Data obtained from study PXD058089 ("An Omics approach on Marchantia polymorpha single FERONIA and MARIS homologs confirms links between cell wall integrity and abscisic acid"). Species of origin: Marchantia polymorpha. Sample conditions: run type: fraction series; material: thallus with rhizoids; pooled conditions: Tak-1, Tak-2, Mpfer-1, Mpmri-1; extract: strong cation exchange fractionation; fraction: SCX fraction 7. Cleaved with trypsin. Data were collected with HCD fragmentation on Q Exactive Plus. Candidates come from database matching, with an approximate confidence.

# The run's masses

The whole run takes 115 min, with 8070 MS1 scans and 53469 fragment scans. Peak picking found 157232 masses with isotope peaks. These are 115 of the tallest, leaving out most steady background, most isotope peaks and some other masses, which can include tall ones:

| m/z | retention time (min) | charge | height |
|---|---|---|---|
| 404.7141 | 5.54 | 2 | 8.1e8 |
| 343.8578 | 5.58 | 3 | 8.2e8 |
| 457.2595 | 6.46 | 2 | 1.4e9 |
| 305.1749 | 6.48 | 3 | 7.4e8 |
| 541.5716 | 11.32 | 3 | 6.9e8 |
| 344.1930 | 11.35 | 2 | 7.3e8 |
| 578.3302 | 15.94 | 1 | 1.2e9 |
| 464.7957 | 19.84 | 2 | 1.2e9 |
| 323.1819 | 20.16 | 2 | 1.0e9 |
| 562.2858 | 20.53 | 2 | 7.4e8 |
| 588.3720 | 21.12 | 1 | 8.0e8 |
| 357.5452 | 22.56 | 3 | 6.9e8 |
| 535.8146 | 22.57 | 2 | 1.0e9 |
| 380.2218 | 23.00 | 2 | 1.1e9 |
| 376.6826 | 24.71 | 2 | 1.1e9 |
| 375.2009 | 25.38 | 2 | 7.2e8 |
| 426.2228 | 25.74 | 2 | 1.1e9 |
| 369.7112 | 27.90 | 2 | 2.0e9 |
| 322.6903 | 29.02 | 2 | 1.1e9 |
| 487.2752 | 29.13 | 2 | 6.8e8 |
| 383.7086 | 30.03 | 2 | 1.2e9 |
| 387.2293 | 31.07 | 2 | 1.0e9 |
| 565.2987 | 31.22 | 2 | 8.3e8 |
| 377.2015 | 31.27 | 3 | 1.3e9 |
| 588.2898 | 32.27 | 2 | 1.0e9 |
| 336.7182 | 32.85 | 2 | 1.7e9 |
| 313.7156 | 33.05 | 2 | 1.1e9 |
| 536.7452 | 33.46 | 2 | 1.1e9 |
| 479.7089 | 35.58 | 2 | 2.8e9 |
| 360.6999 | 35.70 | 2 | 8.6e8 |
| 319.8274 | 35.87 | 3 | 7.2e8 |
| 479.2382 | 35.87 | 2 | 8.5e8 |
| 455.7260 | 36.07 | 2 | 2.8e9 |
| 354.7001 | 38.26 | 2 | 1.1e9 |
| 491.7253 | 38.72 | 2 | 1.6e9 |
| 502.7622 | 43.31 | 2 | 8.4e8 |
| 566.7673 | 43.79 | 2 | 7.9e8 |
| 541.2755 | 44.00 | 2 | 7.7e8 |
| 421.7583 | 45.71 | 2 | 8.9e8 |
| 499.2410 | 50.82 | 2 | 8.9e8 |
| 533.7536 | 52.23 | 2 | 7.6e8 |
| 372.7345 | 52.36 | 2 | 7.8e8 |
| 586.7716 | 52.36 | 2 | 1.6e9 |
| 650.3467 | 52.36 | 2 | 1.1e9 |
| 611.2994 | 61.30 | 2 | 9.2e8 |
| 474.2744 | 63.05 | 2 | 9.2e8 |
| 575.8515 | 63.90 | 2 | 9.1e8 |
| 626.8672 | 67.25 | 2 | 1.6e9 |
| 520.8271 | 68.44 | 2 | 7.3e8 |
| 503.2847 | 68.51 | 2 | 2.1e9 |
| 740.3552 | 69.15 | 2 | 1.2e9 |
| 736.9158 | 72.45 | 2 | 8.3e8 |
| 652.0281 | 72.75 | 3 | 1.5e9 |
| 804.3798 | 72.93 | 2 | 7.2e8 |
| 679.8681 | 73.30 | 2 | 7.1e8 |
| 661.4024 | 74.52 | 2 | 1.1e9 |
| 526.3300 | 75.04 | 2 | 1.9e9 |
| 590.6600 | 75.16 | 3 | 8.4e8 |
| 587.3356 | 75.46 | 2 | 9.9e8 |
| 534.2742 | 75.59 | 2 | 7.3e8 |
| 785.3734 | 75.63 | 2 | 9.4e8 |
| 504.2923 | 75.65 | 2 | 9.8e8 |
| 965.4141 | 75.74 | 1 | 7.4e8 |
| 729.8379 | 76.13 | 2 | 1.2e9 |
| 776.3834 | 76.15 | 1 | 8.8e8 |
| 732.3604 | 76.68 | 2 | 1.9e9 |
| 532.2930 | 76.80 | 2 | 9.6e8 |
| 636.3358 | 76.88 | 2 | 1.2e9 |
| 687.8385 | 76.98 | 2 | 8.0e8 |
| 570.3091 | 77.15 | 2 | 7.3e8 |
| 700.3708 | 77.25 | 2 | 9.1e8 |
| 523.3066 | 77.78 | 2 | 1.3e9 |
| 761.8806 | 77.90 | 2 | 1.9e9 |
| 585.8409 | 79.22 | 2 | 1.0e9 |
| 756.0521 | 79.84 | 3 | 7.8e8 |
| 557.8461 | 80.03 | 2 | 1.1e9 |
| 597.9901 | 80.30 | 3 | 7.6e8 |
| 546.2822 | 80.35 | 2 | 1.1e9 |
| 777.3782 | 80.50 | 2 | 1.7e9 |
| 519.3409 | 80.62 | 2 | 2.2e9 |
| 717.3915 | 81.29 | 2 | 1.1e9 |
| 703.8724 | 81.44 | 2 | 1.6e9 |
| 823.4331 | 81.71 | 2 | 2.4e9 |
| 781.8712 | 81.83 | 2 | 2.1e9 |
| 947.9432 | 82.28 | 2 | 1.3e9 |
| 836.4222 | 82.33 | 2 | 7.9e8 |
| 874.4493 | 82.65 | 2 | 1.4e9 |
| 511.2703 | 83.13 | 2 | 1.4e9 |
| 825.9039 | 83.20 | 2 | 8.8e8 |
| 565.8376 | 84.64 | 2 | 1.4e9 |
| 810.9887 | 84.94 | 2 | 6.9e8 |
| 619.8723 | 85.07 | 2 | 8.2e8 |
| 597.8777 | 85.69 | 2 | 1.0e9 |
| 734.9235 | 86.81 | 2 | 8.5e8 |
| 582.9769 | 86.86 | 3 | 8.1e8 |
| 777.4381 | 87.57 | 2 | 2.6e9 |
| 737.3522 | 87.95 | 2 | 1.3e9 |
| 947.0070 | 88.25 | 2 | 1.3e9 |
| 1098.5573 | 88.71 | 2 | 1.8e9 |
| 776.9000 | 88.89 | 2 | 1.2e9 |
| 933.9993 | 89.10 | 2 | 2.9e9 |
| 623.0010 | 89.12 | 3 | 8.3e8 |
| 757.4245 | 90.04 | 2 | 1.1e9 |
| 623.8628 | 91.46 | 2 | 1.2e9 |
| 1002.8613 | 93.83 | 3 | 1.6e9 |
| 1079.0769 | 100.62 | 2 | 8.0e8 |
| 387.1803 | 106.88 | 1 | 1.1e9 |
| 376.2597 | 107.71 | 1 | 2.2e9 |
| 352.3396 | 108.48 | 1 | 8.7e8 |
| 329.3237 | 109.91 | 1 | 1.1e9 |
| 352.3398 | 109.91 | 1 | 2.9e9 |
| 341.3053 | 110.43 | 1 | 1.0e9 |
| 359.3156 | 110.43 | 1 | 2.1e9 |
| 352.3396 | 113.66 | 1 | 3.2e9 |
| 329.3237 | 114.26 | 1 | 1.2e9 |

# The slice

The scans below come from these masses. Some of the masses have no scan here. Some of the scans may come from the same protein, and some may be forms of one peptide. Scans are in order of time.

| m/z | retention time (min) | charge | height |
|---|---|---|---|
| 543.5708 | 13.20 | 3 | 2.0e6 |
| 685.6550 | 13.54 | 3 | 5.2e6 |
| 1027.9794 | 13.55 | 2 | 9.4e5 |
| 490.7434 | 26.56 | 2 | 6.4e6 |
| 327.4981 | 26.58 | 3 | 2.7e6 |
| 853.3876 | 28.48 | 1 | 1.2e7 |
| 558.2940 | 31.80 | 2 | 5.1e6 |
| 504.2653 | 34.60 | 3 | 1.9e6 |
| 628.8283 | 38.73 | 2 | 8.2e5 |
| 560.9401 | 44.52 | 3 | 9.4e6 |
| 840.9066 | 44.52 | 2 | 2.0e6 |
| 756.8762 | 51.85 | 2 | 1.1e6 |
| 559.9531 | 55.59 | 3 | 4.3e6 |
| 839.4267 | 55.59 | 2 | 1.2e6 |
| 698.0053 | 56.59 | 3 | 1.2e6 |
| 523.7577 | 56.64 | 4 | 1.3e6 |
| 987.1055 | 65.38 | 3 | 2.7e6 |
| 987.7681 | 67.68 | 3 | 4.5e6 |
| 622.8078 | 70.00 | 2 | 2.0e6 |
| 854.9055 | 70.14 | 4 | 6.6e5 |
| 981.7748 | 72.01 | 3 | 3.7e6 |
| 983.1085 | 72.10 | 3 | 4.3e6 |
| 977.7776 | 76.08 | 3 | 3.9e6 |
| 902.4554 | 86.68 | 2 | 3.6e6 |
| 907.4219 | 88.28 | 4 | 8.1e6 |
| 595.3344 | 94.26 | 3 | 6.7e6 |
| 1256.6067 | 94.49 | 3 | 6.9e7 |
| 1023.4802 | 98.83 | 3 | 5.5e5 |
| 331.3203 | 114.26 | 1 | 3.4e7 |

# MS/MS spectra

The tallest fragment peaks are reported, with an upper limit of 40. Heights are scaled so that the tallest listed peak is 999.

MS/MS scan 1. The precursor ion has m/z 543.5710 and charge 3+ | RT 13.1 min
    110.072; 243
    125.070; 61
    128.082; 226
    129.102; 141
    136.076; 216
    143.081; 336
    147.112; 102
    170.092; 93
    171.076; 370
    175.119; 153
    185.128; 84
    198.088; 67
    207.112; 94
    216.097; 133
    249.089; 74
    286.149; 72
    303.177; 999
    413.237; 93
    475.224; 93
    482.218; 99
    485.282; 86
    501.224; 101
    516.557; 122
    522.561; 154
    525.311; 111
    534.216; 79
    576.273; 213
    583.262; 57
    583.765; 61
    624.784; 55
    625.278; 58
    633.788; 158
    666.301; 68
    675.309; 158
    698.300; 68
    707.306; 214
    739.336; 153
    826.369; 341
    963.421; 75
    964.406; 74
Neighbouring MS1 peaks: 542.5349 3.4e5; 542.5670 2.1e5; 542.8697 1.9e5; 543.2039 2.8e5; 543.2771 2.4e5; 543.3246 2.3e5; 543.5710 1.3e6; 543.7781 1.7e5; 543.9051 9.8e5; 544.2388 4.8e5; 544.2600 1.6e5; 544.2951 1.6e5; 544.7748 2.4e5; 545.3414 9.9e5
Peaks accounted for: nothing assigned
Sequence: unknown

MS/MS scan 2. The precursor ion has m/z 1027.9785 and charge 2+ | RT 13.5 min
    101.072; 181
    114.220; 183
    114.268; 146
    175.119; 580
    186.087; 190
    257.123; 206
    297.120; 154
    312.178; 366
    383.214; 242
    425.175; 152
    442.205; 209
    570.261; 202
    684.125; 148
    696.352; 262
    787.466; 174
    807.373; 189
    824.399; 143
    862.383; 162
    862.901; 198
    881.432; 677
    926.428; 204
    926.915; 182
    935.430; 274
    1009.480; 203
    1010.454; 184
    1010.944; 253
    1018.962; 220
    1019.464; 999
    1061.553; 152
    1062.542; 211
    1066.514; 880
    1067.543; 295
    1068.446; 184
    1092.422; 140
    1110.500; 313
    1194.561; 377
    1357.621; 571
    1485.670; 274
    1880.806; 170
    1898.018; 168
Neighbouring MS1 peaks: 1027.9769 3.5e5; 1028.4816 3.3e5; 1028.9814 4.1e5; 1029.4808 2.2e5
Peaks accounted for:
101.072 Imm-Q
175.119 y1
186.087 b2
257.123 int(QQ)
297.120 b3-NH3
312.178 y2
383.214 y3
425.175 b4-NH3
442.205 b4
570.261 b5
696.352 y6
807.373 y14^2+
824.399 y7
862.901 y15-NH3^2+
881.432 y8
926.915 y16-NH3^2+
935.430 y16^2+
1009.480 y9
1018.962 precursor-H2O^2+
1019.464 precursor-NH3^2+
1066.514 y10
1194.561 y11
1357.621 y12
1485.670 y13
1880.806 b17
Sequence: GQQQQQYQGQGQGQQAHR
Probability: 99%
Alternative assignments: none

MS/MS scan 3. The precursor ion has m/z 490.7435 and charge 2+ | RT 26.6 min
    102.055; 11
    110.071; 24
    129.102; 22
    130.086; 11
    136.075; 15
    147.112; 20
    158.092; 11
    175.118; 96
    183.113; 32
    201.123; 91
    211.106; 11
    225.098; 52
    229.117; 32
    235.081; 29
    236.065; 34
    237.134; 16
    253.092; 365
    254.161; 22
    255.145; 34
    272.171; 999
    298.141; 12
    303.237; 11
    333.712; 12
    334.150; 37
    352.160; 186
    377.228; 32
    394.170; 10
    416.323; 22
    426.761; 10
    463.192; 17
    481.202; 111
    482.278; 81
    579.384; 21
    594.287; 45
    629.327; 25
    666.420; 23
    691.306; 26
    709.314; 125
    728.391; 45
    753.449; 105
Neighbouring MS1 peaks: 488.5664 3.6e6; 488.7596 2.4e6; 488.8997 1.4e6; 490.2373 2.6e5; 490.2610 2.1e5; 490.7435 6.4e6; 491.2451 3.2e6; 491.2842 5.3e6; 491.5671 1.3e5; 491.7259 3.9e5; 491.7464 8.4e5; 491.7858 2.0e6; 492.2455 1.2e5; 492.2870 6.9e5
Peaks accounted for:
102.055 Imm-E
110.071 Imm-H
158.092 y1-NH3
175.118 y1
201.123 int(VE-CO)
211.106 int(VE-H2O)
225.098 a2
229.117 int(VE)
235.081 b2-H2O
237.134 int(HV)
253.092 b2
254.161 y2-H2O
255.145 y2-NH3
272.171 y2
334.150 b3-H2O
352.160 b3
463.192 b4-H2O
481.202 b4
594.287 b5
629.327 y5
691.306 b6-H2O
709.314 b6
728.391 y6
Sequence: DHVEIDPR
Probability: 99%
Alternative assignments: none

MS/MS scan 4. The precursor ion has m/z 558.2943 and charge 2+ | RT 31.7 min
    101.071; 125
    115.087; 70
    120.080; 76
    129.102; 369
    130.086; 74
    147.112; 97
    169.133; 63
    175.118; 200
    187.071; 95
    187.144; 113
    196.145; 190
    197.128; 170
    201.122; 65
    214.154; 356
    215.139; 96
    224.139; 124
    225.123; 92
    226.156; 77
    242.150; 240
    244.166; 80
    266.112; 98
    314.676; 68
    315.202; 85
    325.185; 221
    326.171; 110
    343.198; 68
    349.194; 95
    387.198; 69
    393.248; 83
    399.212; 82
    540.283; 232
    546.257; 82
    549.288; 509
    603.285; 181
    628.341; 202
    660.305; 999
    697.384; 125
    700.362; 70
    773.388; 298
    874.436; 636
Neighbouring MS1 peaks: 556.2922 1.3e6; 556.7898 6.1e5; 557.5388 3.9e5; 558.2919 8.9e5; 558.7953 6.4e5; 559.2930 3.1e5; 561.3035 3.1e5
Peaks accounted for:
101.071 a1
175.118 y1
187.071 int(GE)
187.144 int(LT-CO)
197.128 int(LT-H2O)
214.154 a2
215.139 int(LT)
224.139 b2-H2O
225.123 b2-NH3
242.150 b2
315.202 a3
325.185 b3-H2O
326.171 b3-NH3
343.198 b3
387.198 y8^2+
546.257 y5
549.288 precursor-H2O^2+
603.285 y6
660.305 y7
773.388 y8
874.436 y9
Sequence: QLTIGGGQGER
Probability: 99%
Alternative assignments: none

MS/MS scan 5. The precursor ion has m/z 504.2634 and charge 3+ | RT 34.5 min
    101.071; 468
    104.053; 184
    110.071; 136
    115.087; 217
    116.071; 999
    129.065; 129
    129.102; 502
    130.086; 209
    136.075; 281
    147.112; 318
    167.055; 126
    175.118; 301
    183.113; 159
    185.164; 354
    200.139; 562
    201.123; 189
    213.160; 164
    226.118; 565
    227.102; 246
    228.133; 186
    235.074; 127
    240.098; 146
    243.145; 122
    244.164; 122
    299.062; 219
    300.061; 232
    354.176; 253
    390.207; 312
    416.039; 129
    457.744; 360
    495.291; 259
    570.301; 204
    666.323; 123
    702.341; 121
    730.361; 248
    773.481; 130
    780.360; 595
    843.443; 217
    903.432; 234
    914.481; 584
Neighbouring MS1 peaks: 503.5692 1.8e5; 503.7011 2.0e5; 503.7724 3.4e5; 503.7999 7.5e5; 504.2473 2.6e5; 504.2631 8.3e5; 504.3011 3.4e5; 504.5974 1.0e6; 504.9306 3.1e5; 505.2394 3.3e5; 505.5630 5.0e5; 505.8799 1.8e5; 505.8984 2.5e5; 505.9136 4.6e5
Peaks accounted for:
101.071 Imm-Q
110.071 Imm-H
116.071 y1
185.164 a2
213.160 b2
226.118 y2-H2O
227.102 y2-NH3
354.176 y3-H2O
457.744 b9^2+
570.301 b11^2+
730.361 b7
843.443 b8
914.481 b9
Sequence: VLADHGHIAPQQQP
Probability: 90%
Alternative assignments: none

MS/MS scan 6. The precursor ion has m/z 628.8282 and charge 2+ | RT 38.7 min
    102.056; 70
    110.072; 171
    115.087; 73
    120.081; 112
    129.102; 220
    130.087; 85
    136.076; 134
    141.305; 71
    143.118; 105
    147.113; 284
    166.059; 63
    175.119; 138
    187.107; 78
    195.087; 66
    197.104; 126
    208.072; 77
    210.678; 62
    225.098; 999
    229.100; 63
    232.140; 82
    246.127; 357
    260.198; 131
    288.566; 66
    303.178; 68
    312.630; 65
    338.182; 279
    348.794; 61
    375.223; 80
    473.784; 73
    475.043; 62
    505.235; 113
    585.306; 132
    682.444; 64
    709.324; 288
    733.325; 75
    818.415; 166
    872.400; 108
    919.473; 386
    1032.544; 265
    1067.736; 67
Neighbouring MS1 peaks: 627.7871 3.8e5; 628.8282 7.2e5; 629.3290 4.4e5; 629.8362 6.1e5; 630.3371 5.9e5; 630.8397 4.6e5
Peaks accounted for:
110.072 Imm-H
129.102 y1-H2O
130.087 y1-NH3
147.113 y1
197.104 a2
225.098 b2
260.198 y2
338.182 b3
375.223 y3
585.306 y11^2+
818.415 y8
919.473 y9
1032.544 y10
Sequence: SHITGVTADDLK
Probability: 99%
Alternative assignments: none

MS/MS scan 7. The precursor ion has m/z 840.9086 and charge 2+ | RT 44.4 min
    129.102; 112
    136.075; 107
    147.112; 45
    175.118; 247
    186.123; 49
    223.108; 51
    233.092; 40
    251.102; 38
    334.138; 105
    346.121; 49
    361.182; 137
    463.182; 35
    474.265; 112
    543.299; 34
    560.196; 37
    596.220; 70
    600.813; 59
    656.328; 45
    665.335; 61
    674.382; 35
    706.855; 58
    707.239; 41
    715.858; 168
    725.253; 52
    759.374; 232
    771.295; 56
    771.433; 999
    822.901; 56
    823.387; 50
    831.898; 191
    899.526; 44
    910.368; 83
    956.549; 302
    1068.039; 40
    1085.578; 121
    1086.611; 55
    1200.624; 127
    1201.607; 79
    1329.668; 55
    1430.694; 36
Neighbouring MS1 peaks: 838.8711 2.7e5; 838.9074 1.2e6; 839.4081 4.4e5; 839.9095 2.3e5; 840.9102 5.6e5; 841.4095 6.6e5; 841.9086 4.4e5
Peaks accounted for:
136.075 Imm-Y
175.118 y1
186.123 int(GK)
223.108 a2
233.092 b2-H2O
251.102 b2
334.138 b3-H2O
346.121 int(TED)
361.182 y3
463.182 b4-H2O
474.265 y4
543.299 y10^2+
596.220 b5
600.813 y11^2+
656.328 y12-H2O^2+
665.335 y12^2+
674.382 y6
706.855 y13-H2O^2+
715.858 y13^2+
725.253 b6
759.374 y14^2+
771.433 y7
831.898 precursor-H2O^2+
899.526 y8
910.368 b8
956.549 y9
1200.624 y11
1329.668 y12
1430.694 y13
Sequence: YSTEDEGKPSIIADR
Probability: 99%
Alternative assignments: none

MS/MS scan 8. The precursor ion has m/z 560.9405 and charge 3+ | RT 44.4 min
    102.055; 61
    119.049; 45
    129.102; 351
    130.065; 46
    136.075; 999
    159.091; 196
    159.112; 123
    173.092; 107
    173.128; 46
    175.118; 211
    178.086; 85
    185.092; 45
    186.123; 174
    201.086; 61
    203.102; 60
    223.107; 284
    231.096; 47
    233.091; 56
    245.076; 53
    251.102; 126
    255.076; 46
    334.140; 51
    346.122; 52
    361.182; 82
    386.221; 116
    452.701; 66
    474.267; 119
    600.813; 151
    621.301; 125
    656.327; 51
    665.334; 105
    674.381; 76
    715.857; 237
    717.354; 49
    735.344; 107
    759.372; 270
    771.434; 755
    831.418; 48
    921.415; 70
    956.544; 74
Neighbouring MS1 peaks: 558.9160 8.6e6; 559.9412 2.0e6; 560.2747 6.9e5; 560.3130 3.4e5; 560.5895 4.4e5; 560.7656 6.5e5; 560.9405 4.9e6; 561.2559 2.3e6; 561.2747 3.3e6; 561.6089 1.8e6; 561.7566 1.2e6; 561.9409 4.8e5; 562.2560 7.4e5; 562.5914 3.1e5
Same neutral mass as scan 7, at another charge and at about the same time. Shared peaks include scan 7's y4, y6, y7, y9, y11^2+, y12^2+, y13^2+ and y14^2+.
Peaks accounted for:
102.055 Imm-E
136.075 Imm-Y
175.118 y1
185.092 int(PS)
186.123 int(GK)
203.102 int(TE-CO)
223.107 a2
231.096 int(TE)
233.091 b2-H2O
245.076 int(ED)
251.102 b2
334.140 b3-H2O
346.122 int(TED)
361.182 y3
386.221 y7^2+
474.267 y4
600.813 y11^2+
656.327 y12-H2O^2+
665.334 y12^2+
674.381 y6
715.857 y13^2+
759.372 y14^2+
771.434 y7
956.544 y9
Sequence: YSTEDEGKPSIIADR
Probability: 99%
Alternative assignments: none

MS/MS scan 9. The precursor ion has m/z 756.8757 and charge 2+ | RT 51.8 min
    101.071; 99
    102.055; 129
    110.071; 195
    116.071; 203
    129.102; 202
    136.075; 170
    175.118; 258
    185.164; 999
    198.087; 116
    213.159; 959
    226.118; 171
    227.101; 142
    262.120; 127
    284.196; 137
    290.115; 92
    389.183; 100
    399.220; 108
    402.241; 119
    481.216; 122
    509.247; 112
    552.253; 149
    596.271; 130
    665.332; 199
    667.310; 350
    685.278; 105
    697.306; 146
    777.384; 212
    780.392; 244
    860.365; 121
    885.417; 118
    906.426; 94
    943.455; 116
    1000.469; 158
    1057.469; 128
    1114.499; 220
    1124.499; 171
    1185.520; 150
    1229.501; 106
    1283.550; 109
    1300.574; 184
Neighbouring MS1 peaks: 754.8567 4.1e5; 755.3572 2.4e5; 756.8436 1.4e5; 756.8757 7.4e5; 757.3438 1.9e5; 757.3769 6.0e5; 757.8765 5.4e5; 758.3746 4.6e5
Peaks accounted for:
101.071 Imm-Q
110.071 Imm-H
116.071 y1
136.075 Imm-Y
185.164 a2
213.159 b2
226.118 y2-H2O
227.101 y2-NH3
284.196 b3
399.220 b4
509.247 y4
596.271 y5
667.310 y6
780.392 y7
943.455 y8
1000.469 y9
1114.499 y10
1283.550 y12-NH3
1300.574 y12
Sequence: VLADNGYIASHQQP
Probability: 99%
Alternative assignments: none

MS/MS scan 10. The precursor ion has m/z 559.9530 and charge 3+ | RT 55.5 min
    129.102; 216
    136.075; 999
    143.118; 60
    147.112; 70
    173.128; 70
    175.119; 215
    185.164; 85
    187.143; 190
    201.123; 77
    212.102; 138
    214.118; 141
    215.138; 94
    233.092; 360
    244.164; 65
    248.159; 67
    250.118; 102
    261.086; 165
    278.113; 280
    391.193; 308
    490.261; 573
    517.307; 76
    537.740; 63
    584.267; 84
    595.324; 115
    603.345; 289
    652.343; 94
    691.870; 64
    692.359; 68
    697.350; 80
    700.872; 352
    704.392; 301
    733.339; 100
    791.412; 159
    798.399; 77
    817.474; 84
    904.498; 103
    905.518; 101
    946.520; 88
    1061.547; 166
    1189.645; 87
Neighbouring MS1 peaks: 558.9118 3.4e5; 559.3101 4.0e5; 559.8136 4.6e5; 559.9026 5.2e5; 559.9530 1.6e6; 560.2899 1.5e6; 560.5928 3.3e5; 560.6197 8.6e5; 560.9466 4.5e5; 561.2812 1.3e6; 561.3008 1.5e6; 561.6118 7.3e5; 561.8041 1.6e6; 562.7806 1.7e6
Peaks accounted for:
136.075 Imm-Y
175.119 y1
187.143 int(LT-CO)
212.102 int(NP)
215.138 int(LT)
250.118 a2
261.086 b2-NH3
278.113 b2
391.193 y3
490.261 y4
584.267 int(PNKDE)
595.324 y10^2+
603.345 y5
652.343 y11^2+
691.870 y12-H2O^2+
692.359 y12-NH3^2+
697.350 int(PNKDEL)
700.872 y12^2+
704.392 y6
817.474 y7
946.520 y8
1061.547 y9
1189.645 y10
Sequence: YNPNKDELTIVSER
Probability: 99%
Alternative assignments: none

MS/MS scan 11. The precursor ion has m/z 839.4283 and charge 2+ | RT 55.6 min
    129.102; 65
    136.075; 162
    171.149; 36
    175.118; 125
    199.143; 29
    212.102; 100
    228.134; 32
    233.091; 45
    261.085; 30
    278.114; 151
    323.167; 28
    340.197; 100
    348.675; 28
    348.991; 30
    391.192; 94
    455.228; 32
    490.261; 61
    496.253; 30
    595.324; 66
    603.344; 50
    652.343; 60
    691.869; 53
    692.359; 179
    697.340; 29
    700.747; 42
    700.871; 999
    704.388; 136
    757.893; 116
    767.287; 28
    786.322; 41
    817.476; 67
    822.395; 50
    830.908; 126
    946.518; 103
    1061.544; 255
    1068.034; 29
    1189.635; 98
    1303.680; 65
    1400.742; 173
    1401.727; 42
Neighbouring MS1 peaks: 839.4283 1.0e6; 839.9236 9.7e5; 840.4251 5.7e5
Same neutral mass as scan 10, at another charge and at about the same time. Shared peaks include that scan's y6, y7, y8, y9, y10, y10^2+, y11^2+ and y12^2+.
Peaks accounted for:
136.075 Imm-Y
175.118 y1
212.102 int(NP)
261.085 b2-NH3
278.114 b2
340.197 int(PNK)
391.192 y3
490.261 y4
595.324 y10^2+
603.344 y5
652.343 y11^2+
691.869 y12-H2O^2+
692.359 y12-NH3^2+
700.871 y12^2+
704.388 y6
757.893 y13^2+
817.476 y7
830.908 precursor-NH3^2+
946.518 y8
1061.544 y9
1189.635 y10
1303.680 y11
1400.742 y12
Sequence: YNPNKDELTIVSER
Probability: 99%
Alternative assignments: none

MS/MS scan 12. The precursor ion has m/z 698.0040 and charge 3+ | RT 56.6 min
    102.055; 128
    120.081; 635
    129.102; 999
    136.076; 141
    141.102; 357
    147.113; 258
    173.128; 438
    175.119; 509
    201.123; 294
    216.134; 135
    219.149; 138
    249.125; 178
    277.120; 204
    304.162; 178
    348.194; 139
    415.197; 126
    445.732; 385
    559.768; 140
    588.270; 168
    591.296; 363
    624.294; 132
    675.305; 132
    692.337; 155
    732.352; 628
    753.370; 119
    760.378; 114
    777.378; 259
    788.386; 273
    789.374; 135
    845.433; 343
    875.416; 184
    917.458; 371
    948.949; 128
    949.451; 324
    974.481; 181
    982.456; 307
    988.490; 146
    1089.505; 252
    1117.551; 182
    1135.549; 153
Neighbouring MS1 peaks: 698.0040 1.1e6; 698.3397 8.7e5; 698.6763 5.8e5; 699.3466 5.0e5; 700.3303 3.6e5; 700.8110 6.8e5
Peaks accounted for:
102.055 Imm-E
175.119 y1
304.162 y2
415.197 y3-H2O
559.768 b11^2+
588.270 b6
624.294 b12^2+
675.305 b7
692.337 precursor-NH3^3+
732.352 y6
788.386 b8
845.433 y7
875.416 b9
974.481 y8
982.456 y18^2+
1089.505 y9
Sequence: KGEASDSISKDELGELEER
Probability: 99%
Alternative assignments: none

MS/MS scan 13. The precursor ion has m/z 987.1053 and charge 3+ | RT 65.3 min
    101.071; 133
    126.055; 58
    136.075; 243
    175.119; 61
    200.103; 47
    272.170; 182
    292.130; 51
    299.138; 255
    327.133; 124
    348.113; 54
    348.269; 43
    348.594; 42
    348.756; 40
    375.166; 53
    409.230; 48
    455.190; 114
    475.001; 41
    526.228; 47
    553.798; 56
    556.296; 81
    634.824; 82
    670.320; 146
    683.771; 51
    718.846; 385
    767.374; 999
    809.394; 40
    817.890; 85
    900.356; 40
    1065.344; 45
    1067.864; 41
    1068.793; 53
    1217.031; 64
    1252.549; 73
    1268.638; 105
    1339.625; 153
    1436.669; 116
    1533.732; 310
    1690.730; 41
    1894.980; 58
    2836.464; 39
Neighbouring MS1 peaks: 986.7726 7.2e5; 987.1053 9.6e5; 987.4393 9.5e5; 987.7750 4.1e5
Peaks accounted for:
101.071 Imm-Q
136.075 Imm-Y
175.119 y1
200.103 int(QA)
272.170 y2
292.130 int(YQ)
299.138 a2
327.133 b2
409.230 y3
455.190 b3
526.228 b4
556.296 y4
670.320 y11^2+
718.846 y12^2+
767.374 y13^2+
809.394 y14-NH3^2+
817.890 y14^2+
1217.031 y22^2+
1252.549 y23^2+
1339.625 y11
1436.669 y12
1533.732 y13
Sequence: YYQAGSSEM(ox)YGATPPPQDENTVFHPR picked at isotope +1
Probability: 90%
Alternative assignments: none

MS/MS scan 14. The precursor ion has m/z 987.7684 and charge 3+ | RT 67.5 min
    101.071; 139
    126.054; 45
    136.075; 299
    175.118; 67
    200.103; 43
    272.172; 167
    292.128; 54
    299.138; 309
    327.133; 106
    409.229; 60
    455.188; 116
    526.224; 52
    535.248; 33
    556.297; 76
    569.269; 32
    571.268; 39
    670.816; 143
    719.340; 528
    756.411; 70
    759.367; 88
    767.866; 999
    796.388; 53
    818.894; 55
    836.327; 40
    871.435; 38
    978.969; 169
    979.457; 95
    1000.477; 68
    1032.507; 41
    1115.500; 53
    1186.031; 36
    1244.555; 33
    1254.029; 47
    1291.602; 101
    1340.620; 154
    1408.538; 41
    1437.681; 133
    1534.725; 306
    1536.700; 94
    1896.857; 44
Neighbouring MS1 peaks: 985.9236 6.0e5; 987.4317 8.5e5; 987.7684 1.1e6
Peaks accounted for:
101.071 Imm-Q
136.075 Imm-Y
175.118 y1
200.103 int(QA)
272.172 y2
292.128 int(YQ)
299.138 a2
327.133 b2
409.229 y3
455.188 b3
526.224 b4
535.248 int(PPPQD)
556.297 y4
670.816 y11^2+
719.340 y12^2+
756.411 y6
767.866 y13^2+
871.435 y7
1000.477 y8
1115.500 y9
1340.620 y11
1408.538 b13-NH3
1437.681 y12
1534.725 y13
Sequence: YYQAGSSEM(ox)YGATPPPQDEDTVFHPR picked at isotope +2
Probability: 99%
Alternative assignments: none

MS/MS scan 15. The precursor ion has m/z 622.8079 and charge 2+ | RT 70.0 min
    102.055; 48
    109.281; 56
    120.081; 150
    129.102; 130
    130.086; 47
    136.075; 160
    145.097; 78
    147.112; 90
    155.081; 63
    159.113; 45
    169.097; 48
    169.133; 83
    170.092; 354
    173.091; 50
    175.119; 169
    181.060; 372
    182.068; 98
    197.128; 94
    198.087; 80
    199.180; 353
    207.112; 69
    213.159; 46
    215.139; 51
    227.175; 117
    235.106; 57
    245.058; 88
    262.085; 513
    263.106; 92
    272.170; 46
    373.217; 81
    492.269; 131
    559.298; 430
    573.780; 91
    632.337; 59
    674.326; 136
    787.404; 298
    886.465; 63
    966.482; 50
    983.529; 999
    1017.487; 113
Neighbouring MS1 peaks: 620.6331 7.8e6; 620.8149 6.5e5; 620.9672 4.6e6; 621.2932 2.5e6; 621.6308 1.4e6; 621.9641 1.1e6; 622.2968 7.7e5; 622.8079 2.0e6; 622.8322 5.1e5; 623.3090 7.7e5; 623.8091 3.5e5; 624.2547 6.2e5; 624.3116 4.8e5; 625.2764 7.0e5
Peaks accounted for:
169.133 int(PV-CO)
175.119 y1
197.128 int(PV)
198.087 b2-CH4SO
213.159 int(VI)
245.058 b2-NH3
262.085 b2
373.217 y3
492.269 y8^2+
559.298 y4
674.326 y5
787.404 y6
886.465 y7
983.529 y8
Sequence: NM(ox)PVIDWPTR
Probability: 99%
Alternative assignments: none

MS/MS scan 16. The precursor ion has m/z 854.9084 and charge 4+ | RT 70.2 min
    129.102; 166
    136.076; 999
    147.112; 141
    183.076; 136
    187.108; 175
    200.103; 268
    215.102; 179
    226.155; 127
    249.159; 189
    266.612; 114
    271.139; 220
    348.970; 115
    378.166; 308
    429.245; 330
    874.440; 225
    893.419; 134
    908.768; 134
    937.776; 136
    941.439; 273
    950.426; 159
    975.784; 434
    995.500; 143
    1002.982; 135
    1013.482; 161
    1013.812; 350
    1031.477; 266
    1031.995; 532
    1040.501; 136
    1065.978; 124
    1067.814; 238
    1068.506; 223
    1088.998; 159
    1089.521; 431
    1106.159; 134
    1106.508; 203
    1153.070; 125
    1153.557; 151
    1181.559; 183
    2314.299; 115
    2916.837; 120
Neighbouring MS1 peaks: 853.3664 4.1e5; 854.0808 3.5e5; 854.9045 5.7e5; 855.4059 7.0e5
Peaks accounted for:
129.102 y1-H2O
136.076 Imm-Y
147.112 y1
187.108 a2
215.102 b2
226.155 int(PK)
378.166 b3
429.245 y5
941.439 y21^2+
975.784 y31^3+
1013.482 y32^3+
1013.812 y32^3+ 13C
1031.995 y23-NH3^2+
1040.501 y23^2+
1153.070 y25^2+
Sequence: VDYLDSGEMTPKPTPPPPYKGDGGGMNGGAPGAGK picked at isotope +1
Probability: 90%
Alternative assignments: none

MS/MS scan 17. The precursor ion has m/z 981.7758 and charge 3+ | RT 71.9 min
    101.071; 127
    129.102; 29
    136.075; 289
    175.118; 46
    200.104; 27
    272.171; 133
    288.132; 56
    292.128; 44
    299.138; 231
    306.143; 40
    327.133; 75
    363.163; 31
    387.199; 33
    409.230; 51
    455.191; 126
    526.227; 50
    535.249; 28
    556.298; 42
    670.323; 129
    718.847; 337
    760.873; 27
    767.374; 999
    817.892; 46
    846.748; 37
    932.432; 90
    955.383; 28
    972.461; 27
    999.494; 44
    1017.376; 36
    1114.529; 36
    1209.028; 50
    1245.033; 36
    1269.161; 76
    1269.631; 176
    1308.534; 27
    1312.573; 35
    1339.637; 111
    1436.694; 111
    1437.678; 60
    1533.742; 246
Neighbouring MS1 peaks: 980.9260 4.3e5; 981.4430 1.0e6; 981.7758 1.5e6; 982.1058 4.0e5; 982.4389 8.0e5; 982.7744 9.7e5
Peaks accounted for:
101.071 Imm-Q
136.075 Imm-Y
175.118 y1
200.104 int(QA)
272.171 y2
292.128 int(YQ)
299.138 a2
327.133 b2
363.163 int(YQA)
409.230 y3
455.191 b3
526.227 b4
535.249 int(PPPQD)
556.298 y4
670.323 y11^2+
718.847 y12^2+
767.374 y13^2+
817.892 y14^2+
999.494 y8
1114.529 y9
1339.637 y11
1436.694 y12
1533.742 y13
Sequence: YYQAGSSEMYGATPPPQDENTVFHPR picked at isotope +1
Probability: 99%
Alternative assignments: none

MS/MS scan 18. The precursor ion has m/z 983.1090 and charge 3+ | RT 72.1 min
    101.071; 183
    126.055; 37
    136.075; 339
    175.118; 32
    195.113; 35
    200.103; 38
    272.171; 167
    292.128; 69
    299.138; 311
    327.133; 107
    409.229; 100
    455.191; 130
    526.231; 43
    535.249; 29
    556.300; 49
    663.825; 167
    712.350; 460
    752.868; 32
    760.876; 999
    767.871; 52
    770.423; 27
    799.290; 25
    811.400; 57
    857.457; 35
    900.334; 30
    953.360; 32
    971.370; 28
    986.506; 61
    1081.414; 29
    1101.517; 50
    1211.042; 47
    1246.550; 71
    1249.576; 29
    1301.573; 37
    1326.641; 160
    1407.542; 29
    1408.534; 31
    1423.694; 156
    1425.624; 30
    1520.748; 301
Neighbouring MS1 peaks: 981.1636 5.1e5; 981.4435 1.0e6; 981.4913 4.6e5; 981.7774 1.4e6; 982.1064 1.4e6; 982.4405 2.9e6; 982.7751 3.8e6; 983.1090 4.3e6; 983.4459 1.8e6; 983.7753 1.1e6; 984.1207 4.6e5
Peaks accounted for:
101.071 Imm-Q
136.075 Imm-Y
175.118 y1
195.113 int(PP)
200.103 int(QA)
272.171 y2
292.128 int(YQ)
299.138 a2
327.133 b2
409.229 y3
455.191 b3
526.231 b4
535.249 int(PPPQD)
556.300 y4
663.825 y11^2+
712.350 y12^2+
760.876 y13^2+
770.423 y6
811.400 y14^2+
857.457 y7
986.506 y8
1301.573 y24-NH3^2+
1326.641 y11
1407.542 b13-H2O
1408.534 b13-NH3
1423.694 y12
1520.748 y13
Sequence: YYQAGSSEM(ox)YGATPPPQDESTLFHPR picked at isotope +2
Probability: 99%
Alternative assignments: none

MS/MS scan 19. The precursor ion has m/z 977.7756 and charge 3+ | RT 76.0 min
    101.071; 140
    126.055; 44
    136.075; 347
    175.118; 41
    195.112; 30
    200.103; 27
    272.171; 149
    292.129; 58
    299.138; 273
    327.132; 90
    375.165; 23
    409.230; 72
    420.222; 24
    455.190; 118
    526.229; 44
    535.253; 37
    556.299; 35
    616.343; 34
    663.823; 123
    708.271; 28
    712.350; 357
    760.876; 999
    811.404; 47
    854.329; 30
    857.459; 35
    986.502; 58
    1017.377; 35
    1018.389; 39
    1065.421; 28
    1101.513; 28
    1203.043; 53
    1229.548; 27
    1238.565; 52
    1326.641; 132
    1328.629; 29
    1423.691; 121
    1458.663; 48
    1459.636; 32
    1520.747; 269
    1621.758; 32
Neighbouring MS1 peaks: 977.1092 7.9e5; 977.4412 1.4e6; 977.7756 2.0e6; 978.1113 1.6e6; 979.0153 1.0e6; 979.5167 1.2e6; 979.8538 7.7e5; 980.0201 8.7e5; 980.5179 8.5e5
Peaks accounted for:
101.071 Imm-Q
136.075 Imm-Y
175.118 y1
195.112 int(PP)
200.103 int(QA)
272.171 y2
292.129 int(YQ)
299.138 a2
327.132 b2
409.230 y3
420.222 int(PPPQ)
455.190 b3
526.229 b4
535.253 int(PPPQD)
556.299 y4
663.823 y11^2+
712.350 y12^2+
760.876 y13^2+
811.404 y14^2+
857.459 y7
986.502 y8
1229.548 y23-NH3^2+
1326.641 y11
1423.691 y12
1520.747 y13
Sequence: YYQAGSSEMYGATPPPQDESTLFHPR picked at isotope +2
Probability: 99%
Alternative assignments: none

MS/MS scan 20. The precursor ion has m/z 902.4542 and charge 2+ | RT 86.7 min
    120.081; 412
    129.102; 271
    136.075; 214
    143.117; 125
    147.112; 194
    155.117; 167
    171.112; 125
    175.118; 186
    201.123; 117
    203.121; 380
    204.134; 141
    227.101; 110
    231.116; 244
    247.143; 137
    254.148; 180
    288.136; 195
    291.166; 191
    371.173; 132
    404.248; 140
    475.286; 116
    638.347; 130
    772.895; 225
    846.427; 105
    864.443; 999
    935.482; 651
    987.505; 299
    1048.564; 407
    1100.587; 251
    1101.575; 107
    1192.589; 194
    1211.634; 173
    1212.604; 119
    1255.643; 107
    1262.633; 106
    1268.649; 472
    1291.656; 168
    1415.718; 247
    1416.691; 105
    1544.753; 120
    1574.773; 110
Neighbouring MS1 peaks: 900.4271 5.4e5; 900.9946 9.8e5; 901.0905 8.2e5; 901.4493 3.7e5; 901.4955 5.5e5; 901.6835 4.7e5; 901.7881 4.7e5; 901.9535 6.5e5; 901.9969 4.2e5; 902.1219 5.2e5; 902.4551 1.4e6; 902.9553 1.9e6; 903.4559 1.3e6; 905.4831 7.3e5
Peaks accounted for:
120.081 Imm-F
129.102 y1-H2O
136.075 Imm-Y
147.112 y1
201.123 int(LS)
203.121 a2
204.134 y2
227.101 int(PE)
231.116 b2
288.136 b3
291.166 y3
371.173 b4-H2O
404.248 y4
475.286 y5
638.347 y6
846.427 y8-H2O
864.443 y8
935.482 y9
1048.564 y10
1211.634 y11
1268.649 y12
1415.718 y13
Sequence: VMGTFGYLAPEYALSGK
Probability: 99%
Alternative assignments: none

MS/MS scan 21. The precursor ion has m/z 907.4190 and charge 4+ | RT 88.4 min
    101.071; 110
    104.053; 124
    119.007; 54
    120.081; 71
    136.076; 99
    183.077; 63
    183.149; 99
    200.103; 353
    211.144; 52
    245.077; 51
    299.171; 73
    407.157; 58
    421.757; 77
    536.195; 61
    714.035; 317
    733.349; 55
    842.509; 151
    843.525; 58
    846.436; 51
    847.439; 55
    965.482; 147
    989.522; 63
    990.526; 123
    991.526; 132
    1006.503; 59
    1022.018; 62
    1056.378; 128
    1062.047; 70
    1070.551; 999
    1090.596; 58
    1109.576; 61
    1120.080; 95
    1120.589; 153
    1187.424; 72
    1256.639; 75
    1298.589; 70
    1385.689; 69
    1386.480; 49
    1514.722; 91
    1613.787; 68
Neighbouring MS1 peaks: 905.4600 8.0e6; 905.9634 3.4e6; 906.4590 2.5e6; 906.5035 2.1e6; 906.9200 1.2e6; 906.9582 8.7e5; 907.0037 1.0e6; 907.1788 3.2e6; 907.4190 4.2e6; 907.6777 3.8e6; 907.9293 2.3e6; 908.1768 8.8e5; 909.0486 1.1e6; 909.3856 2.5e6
Peaks accounted for:
101.071 Imm-Q
104.053 Imm-M
120.081 Imm-F
136.076 Imm-Y
183.149 int(PI-CO)
211.144 int(PI)
245.077 int(ED)
407.157 b3
421.757 y7^2+
536.195 b4
714.035 y18^3+
842.509 y7
965.482 y16^2+
1022.018 y17^2+
1056.378 b8
1062.047 y18-NH3^2+
1070.551 y18^2+
1120.080 y19^2+
1120.589 y9
1187.424 b9
Sequence: YDQEFEDEMAQ(deam)VPIDESVEHLYDTRPIVEK picked at isotope +1
Probability: 60%
Alternative assignments: YDQEFEDEMAQVPIDESVEHLYDTRPIVEK picked at isotope +2 (prob. 30%)

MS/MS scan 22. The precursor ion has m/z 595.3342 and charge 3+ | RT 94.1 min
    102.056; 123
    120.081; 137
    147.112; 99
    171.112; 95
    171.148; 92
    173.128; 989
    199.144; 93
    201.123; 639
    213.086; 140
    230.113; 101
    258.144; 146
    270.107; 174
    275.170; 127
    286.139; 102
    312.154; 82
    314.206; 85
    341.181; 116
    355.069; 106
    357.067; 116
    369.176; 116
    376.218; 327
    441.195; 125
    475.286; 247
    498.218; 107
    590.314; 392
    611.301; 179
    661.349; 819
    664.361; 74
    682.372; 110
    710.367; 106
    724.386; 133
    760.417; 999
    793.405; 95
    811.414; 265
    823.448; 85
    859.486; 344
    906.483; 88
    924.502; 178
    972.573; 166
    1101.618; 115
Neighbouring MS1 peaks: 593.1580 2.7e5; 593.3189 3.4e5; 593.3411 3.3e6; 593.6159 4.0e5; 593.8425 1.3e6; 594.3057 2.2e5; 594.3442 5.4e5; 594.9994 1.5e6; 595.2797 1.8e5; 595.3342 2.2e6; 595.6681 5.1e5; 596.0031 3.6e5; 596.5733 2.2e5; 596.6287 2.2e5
Peaks accounted for: nothing assigned
Sequence: unidentified

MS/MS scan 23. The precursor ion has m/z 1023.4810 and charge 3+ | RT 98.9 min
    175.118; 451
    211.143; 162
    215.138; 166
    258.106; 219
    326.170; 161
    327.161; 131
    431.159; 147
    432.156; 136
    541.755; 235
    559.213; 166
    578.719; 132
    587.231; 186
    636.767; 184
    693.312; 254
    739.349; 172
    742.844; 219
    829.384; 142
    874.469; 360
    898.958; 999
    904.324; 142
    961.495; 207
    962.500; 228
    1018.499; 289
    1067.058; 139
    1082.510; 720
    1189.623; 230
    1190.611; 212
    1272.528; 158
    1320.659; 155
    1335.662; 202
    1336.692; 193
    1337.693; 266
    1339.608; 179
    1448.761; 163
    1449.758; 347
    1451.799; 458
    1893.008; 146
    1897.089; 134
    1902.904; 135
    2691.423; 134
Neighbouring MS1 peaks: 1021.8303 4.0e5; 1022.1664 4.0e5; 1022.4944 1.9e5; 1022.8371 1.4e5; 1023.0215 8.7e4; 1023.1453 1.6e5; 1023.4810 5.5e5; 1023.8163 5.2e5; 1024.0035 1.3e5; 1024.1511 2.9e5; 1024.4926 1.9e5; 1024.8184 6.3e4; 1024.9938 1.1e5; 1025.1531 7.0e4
Peaks accounted for: nothing assigned
Sequence: unknown

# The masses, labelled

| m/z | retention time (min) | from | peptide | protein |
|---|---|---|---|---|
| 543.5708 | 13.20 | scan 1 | unassigned | - |
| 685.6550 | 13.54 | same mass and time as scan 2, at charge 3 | GQQQQQYQGQGQGQQAHR | non-specific serine/threonine protein kinase (A0A176VL24) |
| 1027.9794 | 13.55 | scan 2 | GQQQQQYQGQGQGQQAHR | non-specific serine/threonine protein kinase (A0A176VL24) |
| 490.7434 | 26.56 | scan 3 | DHVEIDPR | GDP-mannose 4,6-dehydratase (A0A176WK22) |
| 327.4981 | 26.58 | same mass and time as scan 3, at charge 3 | DHVEIDPR | GDP-mannose 4,6-dehydratase (A0A176WK22) |
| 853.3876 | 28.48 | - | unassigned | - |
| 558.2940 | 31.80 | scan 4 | QLTIGGGQGER | non-specific serine/threonine protein kinase (A0A176VL24) |
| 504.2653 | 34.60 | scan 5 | VLADHGHIAPQQQP | a variant or close relative of GDP-mannose 4,6-dehydratase (A0A176WK22) |
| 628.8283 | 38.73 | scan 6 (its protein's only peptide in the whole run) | SHITGVTADDLK | Exonuclease domain-containing protein (A0AAF6AQI8) (rests on one peptide) |
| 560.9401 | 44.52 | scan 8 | YSTEDEGKPSIIADR | non-specific serine/threonine protein kinase (A0A176VL24) |
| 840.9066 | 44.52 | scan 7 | YSTEDEGKPSIIADR | non-specific serine/threonine protein kinase (A0A176VL24) |
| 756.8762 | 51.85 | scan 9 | VLADNGYIASHQQP | GDP-mannose 4,6-dehydratase (A0A176WK22) |
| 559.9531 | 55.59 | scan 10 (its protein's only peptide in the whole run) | YNPNKDELTIVSER | Small ribosomal subunit protein mS35 mitochondrial conserved domain-containing protein (A0A176W0J8) (rests on one peptide) |
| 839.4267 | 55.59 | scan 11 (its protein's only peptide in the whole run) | YNPNKDELTIVSER | Small ribosomal subunit protein mS35 mitochondrial conserved domain-containing protein (A0A176W0J8) (rests on one peptide) |
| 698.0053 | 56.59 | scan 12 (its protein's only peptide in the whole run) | KGEASDSISKDELGELEER | Thioredoxin domain-containing protein (A0A176VHQ6) (rests on one peptide) |
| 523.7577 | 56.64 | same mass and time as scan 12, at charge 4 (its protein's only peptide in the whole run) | KGEASDSISKDELGELEER | Thioredoxin domain-containing protein (A0A176VHQ6) (rests on one peptide) |
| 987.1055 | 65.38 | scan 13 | YYQAGSSEM(ox)YGATPPPQDENTVFHPR picked at isotope +1 | a variant or close relative of GDP-mannose 4,6-dehydratase (A0A176WK22) |
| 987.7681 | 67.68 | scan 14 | YYQAGSSEM(ox)YGATPPPQDEDTVFHPR picked at isotope +2 | a variant or close relative of GDP-mannose 4,6-dehydratase (A0A176WK22) |
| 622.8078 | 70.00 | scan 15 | NM(ox)PVIDWPTR | non-specific serine/threonine protein kinase (A0A176VL24) |
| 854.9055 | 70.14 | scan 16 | VDYLDSGEMTPKPTPPPPYKGDGGGMNGGAPGAGK picked at isotope +1 | non-specific serine/threonine protein kinase (A0A176VL24) |
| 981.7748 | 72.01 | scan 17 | YYQAGSSEMYGATPPPQDENTVFHPR picked at isotope +1 | a variant or close relative of GDP-mannose 4,6-dehydratase (A0A176WK22) |
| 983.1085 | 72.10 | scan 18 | YYQAGSSEM(ox)YGATPPPQDESTLFHPR picked at isotope +2 | GDP-mannose 4,6-dehydratase (A0A176WK22) |
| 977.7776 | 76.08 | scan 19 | YYQAGSSEMYGATPPPQDESTLFHPR picked at isotope +2 | GDP-mannose 4,6-dehydratase (A0A176WK22) |
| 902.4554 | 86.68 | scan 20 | VMGTFGYLAPEYALSGK | non-specific serine/threonine protein kinase (A0A176VL24) |
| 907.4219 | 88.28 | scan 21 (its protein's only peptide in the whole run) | YDQEFEDEMAQ(deam)VPIDESVEHLYDTRPIVEK picked at isotope +1 (uncertain) | Small ribosomal subunit protein mS35 mitochondrial conserved domain-containing protein (A0A176W0J8) (rests on one peptide) |
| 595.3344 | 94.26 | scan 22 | unassigned | - |
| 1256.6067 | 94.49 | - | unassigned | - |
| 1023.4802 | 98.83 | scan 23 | unassigned | - |
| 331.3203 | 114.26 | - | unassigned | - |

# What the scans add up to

- Scans 2, 4, 7, 8, 15, 16 and 20: 6 peptides of non-specific serine/threonine protein kinase (AXG93_4170s1090, A0A176VL24). These scans cover residues 135-169, 229-239, 289-298, 360-376, 559-576 and 706-720 of its 725 residues.
- Scans 3, 5, 9, 13, 14, 17, 18 and 19: 6 peptides of GDP-mannose 4,6-dehydratase (AXG93_673s1280, A0A176WK22) or of its close relatives.
- Scans 10, 11 and 21: 2 peptides of Small ribosomal subunit protein mS35 mitochondrial conserved domain-containing protein (AXG93_1712s1720, A0A176W0J8). These scans cover residues 134-163 and 245-258 of its 293 residues.